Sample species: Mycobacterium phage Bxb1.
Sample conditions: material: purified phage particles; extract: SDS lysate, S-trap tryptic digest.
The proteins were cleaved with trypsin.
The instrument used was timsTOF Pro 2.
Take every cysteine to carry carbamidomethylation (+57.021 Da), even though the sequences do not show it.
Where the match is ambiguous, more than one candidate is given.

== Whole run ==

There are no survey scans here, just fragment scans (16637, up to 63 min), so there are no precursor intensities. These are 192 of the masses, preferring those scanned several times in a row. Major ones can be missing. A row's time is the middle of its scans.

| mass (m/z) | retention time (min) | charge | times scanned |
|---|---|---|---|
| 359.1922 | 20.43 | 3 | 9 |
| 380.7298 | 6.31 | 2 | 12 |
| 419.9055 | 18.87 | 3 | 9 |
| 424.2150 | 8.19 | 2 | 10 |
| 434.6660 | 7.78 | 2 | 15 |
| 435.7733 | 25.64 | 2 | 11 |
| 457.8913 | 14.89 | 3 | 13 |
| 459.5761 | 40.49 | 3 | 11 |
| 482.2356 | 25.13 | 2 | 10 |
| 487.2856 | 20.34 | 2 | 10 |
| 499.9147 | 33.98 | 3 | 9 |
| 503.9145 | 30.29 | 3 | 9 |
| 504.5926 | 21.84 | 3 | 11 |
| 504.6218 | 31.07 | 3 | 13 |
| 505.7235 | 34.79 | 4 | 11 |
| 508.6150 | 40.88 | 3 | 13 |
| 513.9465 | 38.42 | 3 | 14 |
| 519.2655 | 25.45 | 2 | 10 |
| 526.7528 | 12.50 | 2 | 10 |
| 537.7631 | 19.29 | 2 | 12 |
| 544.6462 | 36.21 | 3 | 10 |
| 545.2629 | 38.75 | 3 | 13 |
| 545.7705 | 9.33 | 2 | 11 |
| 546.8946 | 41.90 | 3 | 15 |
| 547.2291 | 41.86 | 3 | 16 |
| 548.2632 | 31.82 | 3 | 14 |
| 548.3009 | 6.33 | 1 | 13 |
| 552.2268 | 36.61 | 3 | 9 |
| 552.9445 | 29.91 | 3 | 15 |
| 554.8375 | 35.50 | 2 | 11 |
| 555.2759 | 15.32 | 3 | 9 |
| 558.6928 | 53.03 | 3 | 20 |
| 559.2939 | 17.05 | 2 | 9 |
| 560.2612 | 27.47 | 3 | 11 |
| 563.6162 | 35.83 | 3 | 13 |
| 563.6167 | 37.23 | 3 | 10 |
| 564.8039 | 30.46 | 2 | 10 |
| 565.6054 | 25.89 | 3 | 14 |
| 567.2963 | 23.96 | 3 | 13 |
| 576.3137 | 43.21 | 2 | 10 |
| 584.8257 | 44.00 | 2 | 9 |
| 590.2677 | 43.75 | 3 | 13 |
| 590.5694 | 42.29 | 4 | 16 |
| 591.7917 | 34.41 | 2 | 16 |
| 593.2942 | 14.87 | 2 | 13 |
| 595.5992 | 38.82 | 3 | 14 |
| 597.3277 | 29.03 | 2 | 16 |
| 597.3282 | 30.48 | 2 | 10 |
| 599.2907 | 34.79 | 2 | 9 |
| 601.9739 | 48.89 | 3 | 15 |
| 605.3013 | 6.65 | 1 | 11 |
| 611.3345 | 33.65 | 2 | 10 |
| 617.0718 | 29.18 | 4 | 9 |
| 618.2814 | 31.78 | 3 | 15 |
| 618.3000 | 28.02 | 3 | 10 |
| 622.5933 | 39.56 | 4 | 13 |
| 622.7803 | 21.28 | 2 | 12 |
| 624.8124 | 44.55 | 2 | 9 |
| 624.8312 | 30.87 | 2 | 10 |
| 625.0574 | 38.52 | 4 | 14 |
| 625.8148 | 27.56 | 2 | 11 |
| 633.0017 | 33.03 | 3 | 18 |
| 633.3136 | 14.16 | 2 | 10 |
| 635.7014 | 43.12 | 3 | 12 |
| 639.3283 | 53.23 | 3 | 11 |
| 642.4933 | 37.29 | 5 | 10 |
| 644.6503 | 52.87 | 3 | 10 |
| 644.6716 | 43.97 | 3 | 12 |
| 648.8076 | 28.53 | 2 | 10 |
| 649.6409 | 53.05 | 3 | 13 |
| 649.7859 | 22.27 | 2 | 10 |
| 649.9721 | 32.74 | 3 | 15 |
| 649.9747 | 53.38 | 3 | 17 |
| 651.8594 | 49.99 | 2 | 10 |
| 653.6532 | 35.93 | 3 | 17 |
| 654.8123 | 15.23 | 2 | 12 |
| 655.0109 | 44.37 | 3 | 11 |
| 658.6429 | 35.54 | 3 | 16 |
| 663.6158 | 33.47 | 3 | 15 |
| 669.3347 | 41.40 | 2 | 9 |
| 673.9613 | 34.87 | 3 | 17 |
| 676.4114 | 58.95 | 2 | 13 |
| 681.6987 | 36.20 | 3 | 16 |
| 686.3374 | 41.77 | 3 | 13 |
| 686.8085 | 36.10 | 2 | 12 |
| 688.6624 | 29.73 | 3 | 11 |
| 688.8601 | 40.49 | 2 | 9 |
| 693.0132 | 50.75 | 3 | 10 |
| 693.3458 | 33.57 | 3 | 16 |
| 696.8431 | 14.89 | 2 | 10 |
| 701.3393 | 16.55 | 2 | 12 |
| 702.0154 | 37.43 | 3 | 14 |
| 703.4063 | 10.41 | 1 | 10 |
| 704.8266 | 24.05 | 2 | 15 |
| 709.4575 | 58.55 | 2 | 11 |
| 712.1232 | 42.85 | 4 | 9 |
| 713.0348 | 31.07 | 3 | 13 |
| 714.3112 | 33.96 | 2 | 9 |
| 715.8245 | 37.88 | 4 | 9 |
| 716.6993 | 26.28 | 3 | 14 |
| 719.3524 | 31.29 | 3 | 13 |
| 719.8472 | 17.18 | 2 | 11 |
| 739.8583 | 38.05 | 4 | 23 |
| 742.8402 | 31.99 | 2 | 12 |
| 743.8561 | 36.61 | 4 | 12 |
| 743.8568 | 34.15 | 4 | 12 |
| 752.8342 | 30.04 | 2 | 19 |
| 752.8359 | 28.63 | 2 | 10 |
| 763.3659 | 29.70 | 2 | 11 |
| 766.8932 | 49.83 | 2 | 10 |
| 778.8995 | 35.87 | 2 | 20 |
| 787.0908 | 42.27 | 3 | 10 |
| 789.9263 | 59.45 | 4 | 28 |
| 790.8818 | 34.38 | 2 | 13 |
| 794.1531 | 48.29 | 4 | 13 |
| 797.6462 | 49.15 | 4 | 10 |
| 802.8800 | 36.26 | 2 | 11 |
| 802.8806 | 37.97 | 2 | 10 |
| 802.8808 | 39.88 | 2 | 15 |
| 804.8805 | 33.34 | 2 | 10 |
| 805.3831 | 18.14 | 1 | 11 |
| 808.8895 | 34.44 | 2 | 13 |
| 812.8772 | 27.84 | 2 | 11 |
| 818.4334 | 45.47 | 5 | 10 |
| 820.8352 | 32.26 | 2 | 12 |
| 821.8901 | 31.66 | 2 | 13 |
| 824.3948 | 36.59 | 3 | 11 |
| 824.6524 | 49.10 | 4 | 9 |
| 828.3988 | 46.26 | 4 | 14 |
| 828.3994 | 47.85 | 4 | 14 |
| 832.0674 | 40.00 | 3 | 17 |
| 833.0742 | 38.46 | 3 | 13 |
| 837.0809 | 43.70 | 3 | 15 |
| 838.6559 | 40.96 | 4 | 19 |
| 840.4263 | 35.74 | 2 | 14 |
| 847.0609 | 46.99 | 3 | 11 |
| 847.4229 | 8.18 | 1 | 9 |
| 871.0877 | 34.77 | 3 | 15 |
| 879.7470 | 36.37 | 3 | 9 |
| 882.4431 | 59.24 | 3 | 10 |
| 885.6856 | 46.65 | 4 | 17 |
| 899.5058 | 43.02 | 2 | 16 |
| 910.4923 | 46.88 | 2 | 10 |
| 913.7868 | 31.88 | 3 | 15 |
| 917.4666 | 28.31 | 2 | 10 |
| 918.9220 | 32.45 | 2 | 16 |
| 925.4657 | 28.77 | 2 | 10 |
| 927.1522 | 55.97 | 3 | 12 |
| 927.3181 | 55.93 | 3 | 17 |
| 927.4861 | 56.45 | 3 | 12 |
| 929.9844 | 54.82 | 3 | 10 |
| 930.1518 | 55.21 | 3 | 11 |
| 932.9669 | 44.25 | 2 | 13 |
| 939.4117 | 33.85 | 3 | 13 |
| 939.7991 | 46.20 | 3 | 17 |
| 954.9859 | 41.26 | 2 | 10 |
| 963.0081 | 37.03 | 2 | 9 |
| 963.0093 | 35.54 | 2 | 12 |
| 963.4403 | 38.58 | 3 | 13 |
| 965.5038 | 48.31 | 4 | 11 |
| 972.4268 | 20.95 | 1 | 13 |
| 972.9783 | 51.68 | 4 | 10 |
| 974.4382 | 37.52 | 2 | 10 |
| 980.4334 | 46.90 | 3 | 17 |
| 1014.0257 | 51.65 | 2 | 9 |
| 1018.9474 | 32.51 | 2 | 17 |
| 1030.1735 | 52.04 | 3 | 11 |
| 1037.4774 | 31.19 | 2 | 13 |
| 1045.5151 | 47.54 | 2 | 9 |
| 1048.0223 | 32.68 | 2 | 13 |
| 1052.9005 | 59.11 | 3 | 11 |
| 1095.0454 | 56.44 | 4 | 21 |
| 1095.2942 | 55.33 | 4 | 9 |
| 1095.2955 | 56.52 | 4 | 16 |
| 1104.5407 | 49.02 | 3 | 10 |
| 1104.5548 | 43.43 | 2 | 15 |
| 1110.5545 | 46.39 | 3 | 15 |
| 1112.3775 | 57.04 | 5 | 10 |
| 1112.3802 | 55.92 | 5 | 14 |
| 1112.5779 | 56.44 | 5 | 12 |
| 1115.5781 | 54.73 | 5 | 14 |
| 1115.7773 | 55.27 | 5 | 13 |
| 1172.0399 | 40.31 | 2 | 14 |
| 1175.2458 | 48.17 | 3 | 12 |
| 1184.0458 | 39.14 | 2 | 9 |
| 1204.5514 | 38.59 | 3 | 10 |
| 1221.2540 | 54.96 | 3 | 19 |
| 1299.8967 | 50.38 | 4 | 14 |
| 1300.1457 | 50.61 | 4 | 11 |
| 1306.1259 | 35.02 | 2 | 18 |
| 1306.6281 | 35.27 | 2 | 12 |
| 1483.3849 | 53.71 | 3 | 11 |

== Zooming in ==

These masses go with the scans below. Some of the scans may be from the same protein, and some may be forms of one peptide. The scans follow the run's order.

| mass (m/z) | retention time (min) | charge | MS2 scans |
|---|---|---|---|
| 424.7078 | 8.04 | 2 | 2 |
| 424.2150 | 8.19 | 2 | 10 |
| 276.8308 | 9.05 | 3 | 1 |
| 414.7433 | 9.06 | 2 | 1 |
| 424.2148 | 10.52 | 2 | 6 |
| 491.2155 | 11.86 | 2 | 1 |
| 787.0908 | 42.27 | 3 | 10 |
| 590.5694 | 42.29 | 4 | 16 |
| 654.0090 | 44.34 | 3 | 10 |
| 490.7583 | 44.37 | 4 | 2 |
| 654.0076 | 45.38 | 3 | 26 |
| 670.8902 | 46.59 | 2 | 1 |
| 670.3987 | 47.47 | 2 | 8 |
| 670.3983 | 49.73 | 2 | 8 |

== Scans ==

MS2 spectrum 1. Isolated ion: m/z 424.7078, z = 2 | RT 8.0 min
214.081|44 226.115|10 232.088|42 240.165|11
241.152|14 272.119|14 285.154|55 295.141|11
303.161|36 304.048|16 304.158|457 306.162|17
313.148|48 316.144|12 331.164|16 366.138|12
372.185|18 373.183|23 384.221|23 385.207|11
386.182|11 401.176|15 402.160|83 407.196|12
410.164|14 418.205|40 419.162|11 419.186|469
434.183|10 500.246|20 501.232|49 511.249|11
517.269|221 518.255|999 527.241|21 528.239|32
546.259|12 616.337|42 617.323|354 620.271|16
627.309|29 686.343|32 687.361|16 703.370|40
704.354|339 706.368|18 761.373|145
Peptide candidates: {"SGSVVN[+0.9840]ER": 0.99}
Ions assigned: 214.081 b3-H2O+, 232.088 b3+, 304.158 y2+, 313.148 b4-H2O+, 331.164 b4+, 372.185 y7-H2O++, 401.176 y3-H2O+, 402.160 y3-NH3+, 419.186 y3+, 500.246 y4-H2O+, 501.232 y4-NH3+, 518.255 y4+, 527.241 b6-H2O+, 617.323 y5+, 686.343 y6-H2O+, 704.354 y6+, 761.373 y7+

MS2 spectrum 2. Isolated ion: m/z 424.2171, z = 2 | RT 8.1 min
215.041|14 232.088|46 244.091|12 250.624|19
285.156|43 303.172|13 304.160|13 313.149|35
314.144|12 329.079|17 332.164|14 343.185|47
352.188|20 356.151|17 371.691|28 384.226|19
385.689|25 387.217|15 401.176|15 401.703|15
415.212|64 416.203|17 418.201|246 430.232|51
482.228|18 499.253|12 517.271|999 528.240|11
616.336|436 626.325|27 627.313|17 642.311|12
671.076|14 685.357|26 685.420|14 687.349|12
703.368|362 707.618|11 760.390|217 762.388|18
Relative to scan 1, this peptide measures about 0.98 Da lighter. Recurring here: that scan's b3+ and y2+. Shifted by that mass: scan 1's y3+ to 418.201, y4+ to 517.271, y5+ to 616.336, y6+ to 703.368, y7+ to 760.390.
Peptide candidates: {"SGSVVNER": 0.99}
Ions assigned: 232.088 b3+, 244.091 int(NE), 250.624 y4-NH3++, 304.160 y2+, 313.149 b4-H2O+, 343.185 y6-H2O++, 352.188 y6++, 371.691 y7-H2O++, 401.176 y3-NH3+, 415.212 precursor-H2O++, 418.201 y3+, 430.232 b5+, 499.253 y4-H2O+, 517.271 y4+, 616.336 y5+, 685.357 y6-H2O+, 703.368 y6+, 760.390 y7+

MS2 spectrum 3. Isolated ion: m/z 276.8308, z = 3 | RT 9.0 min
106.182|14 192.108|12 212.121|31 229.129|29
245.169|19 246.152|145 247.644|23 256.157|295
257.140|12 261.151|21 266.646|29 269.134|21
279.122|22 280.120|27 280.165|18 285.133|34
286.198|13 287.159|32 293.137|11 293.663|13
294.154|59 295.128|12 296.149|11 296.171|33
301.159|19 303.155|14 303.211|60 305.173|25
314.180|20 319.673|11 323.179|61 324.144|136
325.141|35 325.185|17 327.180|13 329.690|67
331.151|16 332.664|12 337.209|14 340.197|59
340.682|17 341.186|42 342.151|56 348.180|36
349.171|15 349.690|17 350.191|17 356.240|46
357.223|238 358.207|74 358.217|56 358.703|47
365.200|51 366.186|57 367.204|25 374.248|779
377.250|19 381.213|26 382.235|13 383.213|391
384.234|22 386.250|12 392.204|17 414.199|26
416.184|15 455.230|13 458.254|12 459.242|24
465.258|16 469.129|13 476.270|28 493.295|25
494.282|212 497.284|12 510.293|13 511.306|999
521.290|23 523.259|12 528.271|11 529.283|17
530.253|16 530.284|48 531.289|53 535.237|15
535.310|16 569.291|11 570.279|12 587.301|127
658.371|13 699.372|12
Peptide candidates: {"LGFHARK": 0.99}
Ions assigned: 247.644 y4-NH3++, 256.157 y4++, 257.140 int(FH-CO), 285.133 int(FH), 303.211 y2+, 329.690 y5++, 342.151 int(GFH), 349.690 y6-NH3++, 356.240 y3-H2O+, 357.223 y3-NH3+, 358.207 y6++, 365.200 int(HAR), 374.248 y3+, 455.230 b4+, 493.295 y4-H2O+, 494.282 y4-NH3+, 511.306 y4+, 658.371 y5+

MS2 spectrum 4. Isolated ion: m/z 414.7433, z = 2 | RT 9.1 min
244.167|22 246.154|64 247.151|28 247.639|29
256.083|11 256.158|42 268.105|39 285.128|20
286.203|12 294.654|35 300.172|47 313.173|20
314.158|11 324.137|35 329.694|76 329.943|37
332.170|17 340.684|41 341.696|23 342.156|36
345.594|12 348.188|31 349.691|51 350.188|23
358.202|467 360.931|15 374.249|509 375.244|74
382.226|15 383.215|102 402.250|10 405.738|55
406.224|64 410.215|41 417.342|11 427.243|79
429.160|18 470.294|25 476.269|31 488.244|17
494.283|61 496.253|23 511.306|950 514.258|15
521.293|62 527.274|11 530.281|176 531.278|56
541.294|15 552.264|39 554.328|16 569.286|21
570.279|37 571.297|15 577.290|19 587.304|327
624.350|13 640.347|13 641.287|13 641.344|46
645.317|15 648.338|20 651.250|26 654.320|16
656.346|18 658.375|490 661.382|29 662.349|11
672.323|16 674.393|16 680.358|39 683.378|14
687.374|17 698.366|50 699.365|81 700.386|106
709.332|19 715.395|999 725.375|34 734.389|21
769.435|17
Same neutral mass as scan 3, at another charge and at about the same time. The peaks in common include scan 3's y3+, y4+, y4++, y5+, y5++ and y6++.
Peptide candidates: {"LGFHARK": 0.99}
Ions assigned: 256.158 y4++, 300.172 b3-H2O+, 329.694 y5++, 341.696 b6++, 342.156 int(GFH), 349.691 y6-NH3++, 358.202 y6++, 374.249 y3+, 405.738 precursor-H2O++, 494.283 y4-NH3+, 511.306 y4+, 641.344 y5-NH3+, 658.375 y5+, 698.366 y6-NH3+, 715.395 y6+

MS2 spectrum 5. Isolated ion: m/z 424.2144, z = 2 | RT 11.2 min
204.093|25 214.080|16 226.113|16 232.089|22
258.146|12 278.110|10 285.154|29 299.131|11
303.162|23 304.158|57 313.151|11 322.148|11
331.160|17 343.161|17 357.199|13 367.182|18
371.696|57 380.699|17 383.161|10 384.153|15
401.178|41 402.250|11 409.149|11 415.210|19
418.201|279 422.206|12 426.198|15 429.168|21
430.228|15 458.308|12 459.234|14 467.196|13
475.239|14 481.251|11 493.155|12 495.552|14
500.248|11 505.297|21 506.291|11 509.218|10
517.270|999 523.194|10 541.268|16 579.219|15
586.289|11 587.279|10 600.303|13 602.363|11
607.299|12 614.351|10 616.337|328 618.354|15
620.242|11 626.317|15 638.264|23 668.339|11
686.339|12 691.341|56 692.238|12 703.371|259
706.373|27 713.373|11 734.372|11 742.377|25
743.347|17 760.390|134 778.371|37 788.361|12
The same precursor as scan 2, but 3 min later. Shared peaks include scan 2's b3+, b5+, y2+, y3+, y4+, y5+, y6+ and y7+.
Peptide candidates: {"SGSVVNER": 0.99}
Ions assigned: 204.093 a3+, 214.080 b3-H2O+, 232.089 b3+, 303.162 a4+, 304.158 y2+, 313.151 b4-H2O+, 331.160 b4+, 343.161 int(VNE), 371.696 y7-H2O++, 380.699 y7++, 401.178 y3-NH3+, 415.210 precursor-H2O++, 418.201 y3+, 430.228 b5+, 500.248 y4-NH3+, 517.270 y4+, 616.337 y5+, 686.339 y6-NH3+, 703.371 y6+, 742.377 y7-H2O+, 760.390 y7+

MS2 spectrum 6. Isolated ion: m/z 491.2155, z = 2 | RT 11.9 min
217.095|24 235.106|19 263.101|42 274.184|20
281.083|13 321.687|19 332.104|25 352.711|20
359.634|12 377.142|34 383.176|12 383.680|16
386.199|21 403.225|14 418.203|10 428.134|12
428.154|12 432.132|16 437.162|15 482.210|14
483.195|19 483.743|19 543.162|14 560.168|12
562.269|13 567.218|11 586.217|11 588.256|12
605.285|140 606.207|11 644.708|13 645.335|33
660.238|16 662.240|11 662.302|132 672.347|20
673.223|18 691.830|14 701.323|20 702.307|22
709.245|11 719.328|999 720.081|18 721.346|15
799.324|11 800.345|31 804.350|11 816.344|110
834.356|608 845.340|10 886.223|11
Peptide candidates: {"FDGGDSEVR": 0.99}
Ions assigned: 235.106 a2+, 263.101 b2+, 274.184 y2+, 332.104 int(DSE), 377.142 b4+, 386.199 y3-NH3+, 403.225 y3+, 482.210 precursor-H2O++, 588.256 y5-NH3+, 605.285 y5+, 662.302 y6+, 701.323 y7-H2O+, 702.307 y7-NH3+, 719.328 y7+, 816.344 y8-H2O+, 834.356 y8+

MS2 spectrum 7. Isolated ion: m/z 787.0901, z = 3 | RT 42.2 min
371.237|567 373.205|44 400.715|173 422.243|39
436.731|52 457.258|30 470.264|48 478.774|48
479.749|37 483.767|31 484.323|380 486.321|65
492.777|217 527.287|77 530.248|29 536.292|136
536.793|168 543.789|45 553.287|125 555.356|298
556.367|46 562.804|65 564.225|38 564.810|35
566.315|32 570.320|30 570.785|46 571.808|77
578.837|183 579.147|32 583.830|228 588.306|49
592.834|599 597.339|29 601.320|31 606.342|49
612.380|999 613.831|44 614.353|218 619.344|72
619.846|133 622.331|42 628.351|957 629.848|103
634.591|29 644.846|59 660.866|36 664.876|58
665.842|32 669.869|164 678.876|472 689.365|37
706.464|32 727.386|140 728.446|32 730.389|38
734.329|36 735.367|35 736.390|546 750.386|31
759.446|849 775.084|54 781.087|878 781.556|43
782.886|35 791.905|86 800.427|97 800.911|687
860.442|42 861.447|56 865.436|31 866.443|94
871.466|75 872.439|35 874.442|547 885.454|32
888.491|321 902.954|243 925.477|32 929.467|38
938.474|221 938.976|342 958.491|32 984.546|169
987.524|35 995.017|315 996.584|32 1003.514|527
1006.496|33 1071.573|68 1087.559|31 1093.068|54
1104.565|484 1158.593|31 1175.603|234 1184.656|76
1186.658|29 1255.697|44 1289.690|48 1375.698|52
Peptide candidates: {"ASLKREDAISLATDEFGALPVR": 0.99}
Ions assigned: 371.237 y3+, 373.205 int(SLAT), 400.715 b7++, 483.767 b9-H2O++, 484.323 y4+, 492.777 b9++, 527.287 b10-H2O++, 536.292 b10++, 536.793 b10++ M+1, 543.789 y10-H2O++, 555.356 y5+, 583.830 b11-H2O++, 588.306 y11++, 592.834 b11++, 612.380 y6+, 619.344 b12-H2O++, 619.846 b12-NH3++, 628.351 b12++, 644.846 y12++, 669.869 b13-H2O++, 678.876 b13++, 727.386 b14-H2O++, 736.390 b14++, 759.446 y7+, 781.087 precursor-H2O+++, 791.905 b15-H2O++, 800.427 b7+, 800.911 b15++, 865.436 b16-H2O++, 871.466 b8+, 874.442 b16++, 888.491 y8+, 902.954 b17++, 929.467 b18-H2O++, 938.474 b18++, 938.976 b18++ M+1, 984.546 b9+, 995.017 b19++, 1003.514 y9+, 1071.573 b10+, 1093.068 b21++, 1104.565 y10+, 1175.603 y11+, 1184.656 b11+, 1255.697 b12+

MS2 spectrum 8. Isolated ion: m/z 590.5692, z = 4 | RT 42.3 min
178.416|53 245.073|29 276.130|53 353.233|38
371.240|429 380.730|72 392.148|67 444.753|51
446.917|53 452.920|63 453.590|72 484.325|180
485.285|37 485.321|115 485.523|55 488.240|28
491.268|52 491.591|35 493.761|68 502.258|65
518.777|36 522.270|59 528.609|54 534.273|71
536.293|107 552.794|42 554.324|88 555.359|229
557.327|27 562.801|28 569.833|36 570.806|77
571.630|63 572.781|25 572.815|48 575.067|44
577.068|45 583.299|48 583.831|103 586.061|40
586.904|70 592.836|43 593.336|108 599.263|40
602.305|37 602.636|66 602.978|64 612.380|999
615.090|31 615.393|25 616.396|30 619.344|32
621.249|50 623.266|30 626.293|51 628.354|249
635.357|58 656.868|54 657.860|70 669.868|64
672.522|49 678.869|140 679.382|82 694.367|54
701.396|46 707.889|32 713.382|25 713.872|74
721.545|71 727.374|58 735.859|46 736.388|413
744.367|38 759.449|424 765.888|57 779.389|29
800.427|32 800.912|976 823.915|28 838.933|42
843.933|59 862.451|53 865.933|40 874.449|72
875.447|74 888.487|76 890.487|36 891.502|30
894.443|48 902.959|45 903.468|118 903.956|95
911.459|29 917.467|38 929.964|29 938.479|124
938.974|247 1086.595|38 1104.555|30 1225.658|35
Same neutral mass as scan 7, at another charge and at about the same time. The peaks in common include scan 7's b18++, y3+, y4+, y5+, y6+, y7+, y8+ and y10+.
Peptide candidates: {"ASLKREDAISLATDEFGALPVR": 0.99}
Ions assigned: 371.240 y3+, 392.148 int(DEF), 444.753 y8++, 452.920 b13+++, 484.325 y4+, 485.321 int(SLKR), 491.268 b14+++, 502.258 y9++, 534.273 b15+++, 536.293 b10++, 552.794 y10++, 555.359 y5+, 572.815 y21++++, 583.299 b16+++, 583.831 b11-H2O++, 586.061 precursor-H2O++++, 592.836 b11++, 602.305 b17+++, 602.636 b17+++ M+1, 612.380 y6+, 619.344 b12-H2O++, 628.354 b12++, 669.868 b13-H2O++, 678.869 b13++, 727.374 b14-H2O++, 736.388 b14++, 759.449 y7+, 800.427 b7+, 800.912 b15++, 865.933 b16-NH3++, 874.449 b16++, 888.487 y8+, 894.443 b17-NH3++, 902.959 b17++, 929.964 b18-NH3++, 938.479 b18++, 938.974 b18++ M+1, 1104.555 y10+

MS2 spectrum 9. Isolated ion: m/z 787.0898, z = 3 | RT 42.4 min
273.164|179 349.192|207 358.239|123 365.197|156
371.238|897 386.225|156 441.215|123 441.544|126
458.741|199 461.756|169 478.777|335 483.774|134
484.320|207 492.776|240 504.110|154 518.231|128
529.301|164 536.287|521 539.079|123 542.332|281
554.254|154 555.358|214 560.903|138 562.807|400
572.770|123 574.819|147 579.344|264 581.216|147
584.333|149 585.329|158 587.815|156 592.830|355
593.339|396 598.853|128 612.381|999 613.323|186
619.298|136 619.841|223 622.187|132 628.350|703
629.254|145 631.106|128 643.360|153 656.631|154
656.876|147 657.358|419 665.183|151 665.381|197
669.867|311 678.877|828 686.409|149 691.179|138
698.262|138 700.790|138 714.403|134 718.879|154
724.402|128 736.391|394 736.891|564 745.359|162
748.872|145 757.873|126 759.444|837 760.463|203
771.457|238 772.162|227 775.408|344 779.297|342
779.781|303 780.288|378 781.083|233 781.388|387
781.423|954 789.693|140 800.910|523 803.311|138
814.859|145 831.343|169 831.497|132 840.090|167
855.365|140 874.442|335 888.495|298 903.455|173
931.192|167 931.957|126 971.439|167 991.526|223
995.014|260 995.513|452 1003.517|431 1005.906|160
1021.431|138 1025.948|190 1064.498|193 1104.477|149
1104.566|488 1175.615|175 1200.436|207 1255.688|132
The same neutral mass as scan 8, at another charge and at about the same time. Recurring here: that scan's b16++, y3+, y4+, y5+, y6+, y7+, y8+ and y10+.
Peptide candidates: {"ASLKREDAISLATDEFGALPVR": 0.99}
Ions assigned: 371.238 y3+, 483.774 b9-H2O++, 484.320 y4+, 492.776 b9++, 536.287 b10++, 555.358 y5+, 592.830 b11++, 612.381 y6+, 619.841 b12-NH3++, 628.350 b12++, 669.867 b13-H2O++, 678.877 b13++, 736.391 b14++, 736.891 b14++ M+1, 759.444 y7+, 781.083 precursor-H2O+++, 781.423 precursor-NH3+++, 800.910 b15++, 874.442 b16++, 888.495 y8+, 995.014 b19++, 995.513 b19++ M+1, 1003.517 y9+, 1104.566 y10+, 1175.615 y11+, 1255.688 b12+

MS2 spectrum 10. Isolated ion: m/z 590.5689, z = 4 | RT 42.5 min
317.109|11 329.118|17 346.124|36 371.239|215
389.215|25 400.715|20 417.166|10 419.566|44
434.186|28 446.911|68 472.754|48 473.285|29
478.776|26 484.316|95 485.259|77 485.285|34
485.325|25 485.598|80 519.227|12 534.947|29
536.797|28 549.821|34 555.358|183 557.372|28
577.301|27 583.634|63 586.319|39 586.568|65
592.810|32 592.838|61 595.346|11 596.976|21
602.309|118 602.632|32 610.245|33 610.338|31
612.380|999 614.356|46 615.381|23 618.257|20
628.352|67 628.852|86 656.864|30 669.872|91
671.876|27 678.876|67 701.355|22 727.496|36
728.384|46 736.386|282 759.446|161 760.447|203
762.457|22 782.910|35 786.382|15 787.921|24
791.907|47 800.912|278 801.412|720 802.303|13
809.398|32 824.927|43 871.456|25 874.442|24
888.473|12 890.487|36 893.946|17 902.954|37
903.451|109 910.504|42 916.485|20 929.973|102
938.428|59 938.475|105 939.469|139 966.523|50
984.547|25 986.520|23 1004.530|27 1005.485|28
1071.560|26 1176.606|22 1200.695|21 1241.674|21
Same neutral mass as scan 9, in a different charge state and at about the same time. The peaks in common include scan 9's b14++, b15++, b16++, y3+, y4+, y5+, y6+ and y7+.
Peptide candidates: {"ASLKREDAISLATDEFGALPVR": 0.99}
Ions assigned: 346.124 int(TDE), 371.239 y3+, 389.215 int(FGAL), 400.715 b7++, 484.316 y4+, 555.358 y5+, 586.319 precursor-NH3++++, 586.568 precursor-NH3++++ M+1, 592.838 b11++, 595.346 y6-NH3+, 602.309 b17+++, 612.380 y6+, 628.352 b12++, 628.852 b12++ M+1, 669.872 b13-H2O++, 678.876 b13++, 736.386 b14++, 759.446 y7+, 791.907 b15-H2O++, 800.912 b15++, 871.456 b8+, 874.442 b16++, 893.946 b17-H2O++, 902.954 b17++, 929.973 b18-NH3++, 938.475 b18++, 966.523 b9-H2O+, 984.547 b9+, 1071.560 b10+

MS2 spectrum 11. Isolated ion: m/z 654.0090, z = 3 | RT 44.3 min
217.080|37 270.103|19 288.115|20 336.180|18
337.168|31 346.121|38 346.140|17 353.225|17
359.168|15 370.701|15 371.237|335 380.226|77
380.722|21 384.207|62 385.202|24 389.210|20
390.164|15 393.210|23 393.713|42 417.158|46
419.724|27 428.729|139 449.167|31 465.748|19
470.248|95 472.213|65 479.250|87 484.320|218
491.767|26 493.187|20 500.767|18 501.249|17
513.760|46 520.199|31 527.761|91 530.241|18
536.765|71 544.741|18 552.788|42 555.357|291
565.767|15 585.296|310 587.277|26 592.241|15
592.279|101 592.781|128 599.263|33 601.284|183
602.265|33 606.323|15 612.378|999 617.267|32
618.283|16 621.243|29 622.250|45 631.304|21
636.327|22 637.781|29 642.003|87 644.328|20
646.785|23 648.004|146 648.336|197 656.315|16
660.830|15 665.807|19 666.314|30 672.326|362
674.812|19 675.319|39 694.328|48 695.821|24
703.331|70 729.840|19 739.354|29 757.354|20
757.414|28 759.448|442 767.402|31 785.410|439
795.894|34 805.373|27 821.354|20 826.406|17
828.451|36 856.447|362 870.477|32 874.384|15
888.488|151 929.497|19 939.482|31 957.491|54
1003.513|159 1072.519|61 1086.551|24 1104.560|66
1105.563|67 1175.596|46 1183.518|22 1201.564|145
Against scan 10, the neutral mass is about 399.24 Da lighter. Recurring here: scan 10's y3+, y4+, y5+, y6+ and y7+. Moved by the same mass, divided by the ion's charge: scan 10's b8+ to 472.213 (b4+ here), b9+ to 585.296 (b5+ here), b10+ to 672.326 (b6+ here), b11++ to 393.210 (b7++ here), b12++ to 428.729 (b8++ here).
Peptide candidates: {"REDAISLATDEFGALPVR": 0.99}
Ions assigned: 217.080 int(TD), 288.115 int(ATD), 346.121 int(TDE), 353.225 y3-H2O+, 371.237 y3+, 380.226 y7++, 384.207 b7-H2O++, 393.210 b7++, 417.158 int(ATDE), 419.724 b8-H2O++, 428.729 b8++, 449.167 int(DEFG), 470.248 b9-H2O++, 472.213 b4+, 479.250 b9++, 484.320 y4+, 493.187 int(TDEF), 527.761 b10-H2O++, 536.765 b10++, 552.788 y10++, 555.357 y5+, 585.296 b5+, 592.279 b11-H2O++, 592.781 b11-H2O++ M+1, 601.284 b11++, 612.378 y6+, 636.327 y12-NH3++, 644.328 a6+, 648.004 precursor-H2O+++, 648.336 precursor-H2O+++ M+1, 665.807 b12-H2O++, 666.314 b12-H2O++ M+1, 672.326 b6+, 674.812 b12++, 694.328 b13-H2O++, 703.331 b13++, 729.840 b14-H2O++, 757.414 a7+, 759.448 y7+, 767.402 b7-H2O+, 785.410 b7+, 828.451 a8+, 856.447 b8+, 870.477 y8-H2O+, 888.488 y8+, 929.497 a9+, 939.482 b9-H2O+, 957.491 b9+, 1003.513 y9+, 1072.519 b10+, 1086.551 y10-H2O+, 1104.560 y10+, 1105.563 y10+ M+1, 1175.596 y11+, 1201.564 b11+

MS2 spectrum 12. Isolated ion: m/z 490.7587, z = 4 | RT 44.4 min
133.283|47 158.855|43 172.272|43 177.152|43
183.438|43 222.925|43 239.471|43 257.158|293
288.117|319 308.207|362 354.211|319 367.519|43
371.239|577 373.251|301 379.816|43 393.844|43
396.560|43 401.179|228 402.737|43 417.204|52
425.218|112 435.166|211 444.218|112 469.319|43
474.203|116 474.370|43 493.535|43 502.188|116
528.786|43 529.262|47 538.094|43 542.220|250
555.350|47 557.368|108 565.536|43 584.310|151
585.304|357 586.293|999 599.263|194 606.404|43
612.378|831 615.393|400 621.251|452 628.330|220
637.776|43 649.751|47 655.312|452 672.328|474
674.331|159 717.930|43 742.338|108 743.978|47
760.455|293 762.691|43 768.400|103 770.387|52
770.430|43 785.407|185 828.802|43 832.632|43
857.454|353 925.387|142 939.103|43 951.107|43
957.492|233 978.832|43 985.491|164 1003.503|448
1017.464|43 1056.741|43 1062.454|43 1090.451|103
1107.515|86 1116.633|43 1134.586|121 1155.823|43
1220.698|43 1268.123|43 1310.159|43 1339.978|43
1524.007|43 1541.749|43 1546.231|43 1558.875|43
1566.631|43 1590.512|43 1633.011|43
Same neutral mass as scan 11, at another charge and at about the same time. Shared peaks include that scan's b5+, b6+, b7+, b9+, y3+, y5+, y6+ and y9+.
Peptide candidates: {"REDAISLATDEFGALPVR": 0.90}
Ions assigned: 257.158 y2-NH3+, 288.117 int(ATD), 354.211 y3-NH3+, 371.239 y3+, 401.179 b3+, 555.350 y5+, 585.304 b5+, 612.378 y6+, 655.312 b6-NH3+, 672.328 b6+, 768.400 b7-NH3+, 785.407 b7+, 957.492 b9+, 985.491 y9-H2O+, 1003.503 y9+

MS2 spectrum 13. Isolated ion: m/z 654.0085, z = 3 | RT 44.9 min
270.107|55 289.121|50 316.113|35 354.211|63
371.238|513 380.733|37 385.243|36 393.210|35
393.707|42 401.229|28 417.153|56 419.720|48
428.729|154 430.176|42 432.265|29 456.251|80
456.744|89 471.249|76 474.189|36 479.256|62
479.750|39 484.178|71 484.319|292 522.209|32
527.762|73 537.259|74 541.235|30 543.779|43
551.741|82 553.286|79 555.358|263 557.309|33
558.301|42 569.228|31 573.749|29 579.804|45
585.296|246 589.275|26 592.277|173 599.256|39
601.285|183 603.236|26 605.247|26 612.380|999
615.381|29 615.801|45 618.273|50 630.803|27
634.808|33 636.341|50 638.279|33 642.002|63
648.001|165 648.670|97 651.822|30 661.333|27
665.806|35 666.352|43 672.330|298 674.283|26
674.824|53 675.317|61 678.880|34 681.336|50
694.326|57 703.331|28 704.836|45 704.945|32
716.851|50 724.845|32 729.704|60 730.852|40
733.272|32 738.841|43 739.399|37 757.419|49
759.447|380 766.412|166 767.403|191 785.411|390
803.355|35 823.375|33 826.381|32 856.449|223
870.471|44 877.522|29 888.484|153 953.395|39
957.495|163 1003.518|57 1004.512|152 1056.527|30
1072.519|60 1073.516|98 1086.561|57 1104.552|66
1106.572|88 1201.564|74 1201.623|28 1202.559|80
The same precursor as scan 11. Shared peaks include that scan's y3+, y4+, y5+, y6+, y7+, y8+, y9+ and y10+.
Peptide candidates: {"REDAISLATDEFGALPVR": 0.99}
Ions assigned: 316.113 int(EDA), 354.211 y3-NH3+, 371.238 y3+, 385.243 int(AISL), 393.210 b7++, 419.720 b8-H2O++, 428.729 b8++, 479.256 b9++, 484.319 y4+, 527.762 b10-H2O++, 543.779 y10-H2O++, 555.358 y5+, 585.296 b5+, 592.277 b11-H2O++, 601.285 b11++, 612.380 y6+, 636.341 y12-NH3++, 648.001 precursor-H2O+++, 665.806 b12-H2O++, 672.330 b6+, 674.824 b12++, 694.326 b13-H2O++, 703.331 b13++, 738.841 b14++, 757.419 a7+, 759.447 y7+, 767.403 b7-H2O+, 785.411 b7+, 856.449 b8+, 870.471 y8-H2O+, 888.484 y8+, 957.495 b9+, 1003.518 y9+, 1072.519 b10+, 1086.561 y10-H2O+, 1104.552 y10+, 1201.564 b11+, 1202.559 b11+ M+1

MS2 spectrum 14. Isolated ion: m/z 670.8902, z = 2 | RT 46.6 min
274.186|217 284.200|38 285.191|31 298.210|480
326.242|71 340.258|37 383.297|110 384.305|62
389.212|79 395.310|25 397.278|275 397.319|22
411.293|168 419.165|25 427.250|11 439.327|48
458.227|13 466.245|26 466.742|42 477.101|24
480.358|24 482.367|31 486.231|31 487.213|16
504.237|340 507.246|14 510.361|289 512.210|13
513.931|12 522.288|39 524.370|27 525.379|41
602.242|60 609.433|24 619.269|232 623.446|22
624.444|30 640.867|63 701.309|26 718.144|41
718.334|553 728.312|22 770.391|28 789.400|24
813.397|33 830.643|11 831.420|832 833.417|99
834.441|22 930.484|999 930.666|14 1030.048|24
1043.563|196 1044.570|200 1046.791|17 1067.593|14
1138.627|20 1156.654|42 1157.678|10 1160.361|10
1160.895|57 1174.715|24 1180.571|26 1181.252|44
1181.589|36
Peptide candidates: {"ALLIVIVDN[+0.9840]DVR": 0.99}
Ions assigned: 274.186 y2+, 298.210 b3+, 326.242 int(LIV), 340.258 int(LLI), 383.297 a4+, 389.212 y3+, 411.293 b4+, 427.250 int(VIVD), 439.327 int(LLIV), 482.367 a5+, 486.231 y4-H2O+, 487.213 y4-NH3+, 504.237 y4+, 510.361 b5+, 522.288 y9++, 602.242 y5-NH3+, 619.269 y5+, 623.446 b6+, 701.309 y6-NH3+, 718.334 y6+, 813.397 y7-H2O+, 831.420 y7+, 930.484 y8+, 1043.563 y9+, 1044.570 y9+ M+1, 1067.593 b10+, 1138.627 y10-H2O+, 1156.654 y10+

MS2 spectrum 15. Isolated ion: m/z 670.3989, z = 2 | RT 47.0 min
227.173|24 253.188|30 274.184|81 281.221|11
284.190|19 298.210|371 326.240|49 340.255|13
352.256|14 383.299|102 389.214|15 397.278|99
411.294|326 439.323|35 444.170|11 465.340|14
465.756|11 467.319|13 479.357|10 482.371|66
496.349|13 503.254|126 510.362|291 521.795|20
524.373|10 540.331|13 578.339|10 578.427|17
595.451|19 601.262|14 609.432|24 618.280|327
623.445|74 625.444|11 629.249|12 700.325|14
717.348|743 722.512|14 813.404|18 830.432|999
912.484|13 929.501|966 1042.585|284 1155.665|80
Compared with scan 14, this peptide measures about 0.98 Da lighter. Shared peaks include that scan's b3+, b4+, b5+, b6+, y2+ and y3+. Moved by the same mass: that scan's y4+ to 503.254, y5+ to 618.280, y6+ to 717.348, y7+ to 830.432, y8+ to 929.501.
Peptide candidates: {"ALLIVIVDNDVR": 0.99}
Ions assigned: 227.173 int(LL), 274.184 y2+, 298.210 b3+, 326.240 int(LIV), 340.255 int(LLI), 383.299 a4+, 389.214 y3+, 411.294 b4+, 439.323 int(LLIV), 444.170 int(VDND), 482.371 a5+, 503.254 y4+, 510.362 b5+, 521.795 y9++, 578.339 y10++, 595.451 a6+, 618.280 y5+, 623.445 b6+, 700.325 y6-NH3+, 717.348 y6+, 722.512 b7+, 813.404 y7-NH3+, 830.432 y7+, 929.501 y8+, 1042.585 y9+, 1155.665 y10+

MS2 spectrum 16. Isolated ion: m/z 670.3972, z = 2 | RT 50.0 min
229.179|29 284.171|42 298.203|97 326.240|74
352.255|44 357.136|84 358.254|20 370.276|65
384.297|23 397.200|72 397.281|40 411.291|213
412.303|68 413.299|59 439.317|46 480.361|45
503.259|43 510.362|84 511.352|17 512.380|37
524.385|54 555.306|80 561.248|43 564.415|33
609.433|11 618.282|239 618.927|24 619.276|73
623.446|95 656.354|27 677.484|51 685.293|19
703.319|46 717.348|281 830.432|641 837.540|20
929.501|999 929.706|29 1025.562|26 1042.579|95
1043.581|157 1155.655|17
Same precursor as scan 15, but 3 min later. Recurring here: that scan's b5+, b6+, y4+, y5+, y6+, y7+, y8+ and y9+.
Peptide candidates: {"ALLIVIVDNDVR": 0.99}
Ions assigned: 326.240 int(LIV), 411.291 b4+, 503.259 y4+, 510.362 b5+, 618.282 y5+, 623.446 b6+, 717.348 y6+, 830.432 y7+, 837.540 b8+, 929.501 y8+, 1025.562 y9-NH3+, 1042.579 y9+

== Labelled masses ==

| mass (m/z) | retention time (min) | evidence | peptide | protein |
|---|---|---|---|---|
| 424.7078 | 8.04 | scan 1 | SGSVVN[+0.9840]ER | Major tail protein (Q9B0A2) |
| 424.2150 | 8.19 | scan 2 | SGSVVNER | Major tail protein (Q9B0A2) |
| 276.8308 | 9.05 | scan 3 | LGFHARK | Major tail protein (Q9B0A2) |
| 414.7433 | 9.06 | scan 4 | LGFHARK | Major tail protein (Q9B0A2) |
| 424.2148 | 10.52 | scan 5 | SGSVVNER | Major tail protein (Q9B0A2) |
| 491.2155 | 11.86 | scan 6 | FDGGDSEVR | Major tail protein (Q9B0A2) |
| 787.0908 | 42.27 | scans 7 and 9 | ASLKREDAISLATDEFGALPVR | Major tail protein (Q9B0A2) |
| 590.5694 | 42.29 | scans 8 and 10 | ASLKREDAISLATDEFGALPVR | Major tail protein (Q9B0A2) |
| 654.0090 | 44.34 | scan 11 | REDAISLATDEFGALPVR | Major tail protein (Q9B0A2) |
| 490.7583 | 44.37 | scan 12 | REDAISLATDEFGALPVR | Major tail protein (Q9B0A2) |
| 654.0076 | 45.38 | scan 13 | REDAISLATDEFGALPVR | Major tail protein (Q9B0A2) |
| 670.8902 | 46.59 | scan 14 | ALLIVIVDN[+0.9840]DVR | Major tail protein (Q9B0A2) |
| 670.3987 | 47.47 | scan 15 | ALLIVIVDNDVR | Major tail protein (Q9B0A2) |
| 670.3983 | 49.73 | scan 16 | ALLIVIVDNDVR | Major tail protein (Q9B0A2) |

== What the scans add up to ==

- Scans 1, 2, 3, 4, 5, 6, 7, 8, 9, 10, 11, 12, 13, 14, 15 and 16: 6 peptides of Major tail protein (19, Q9B0A2). These scans cover residues 63-71 and 122-170 of its 283 residues.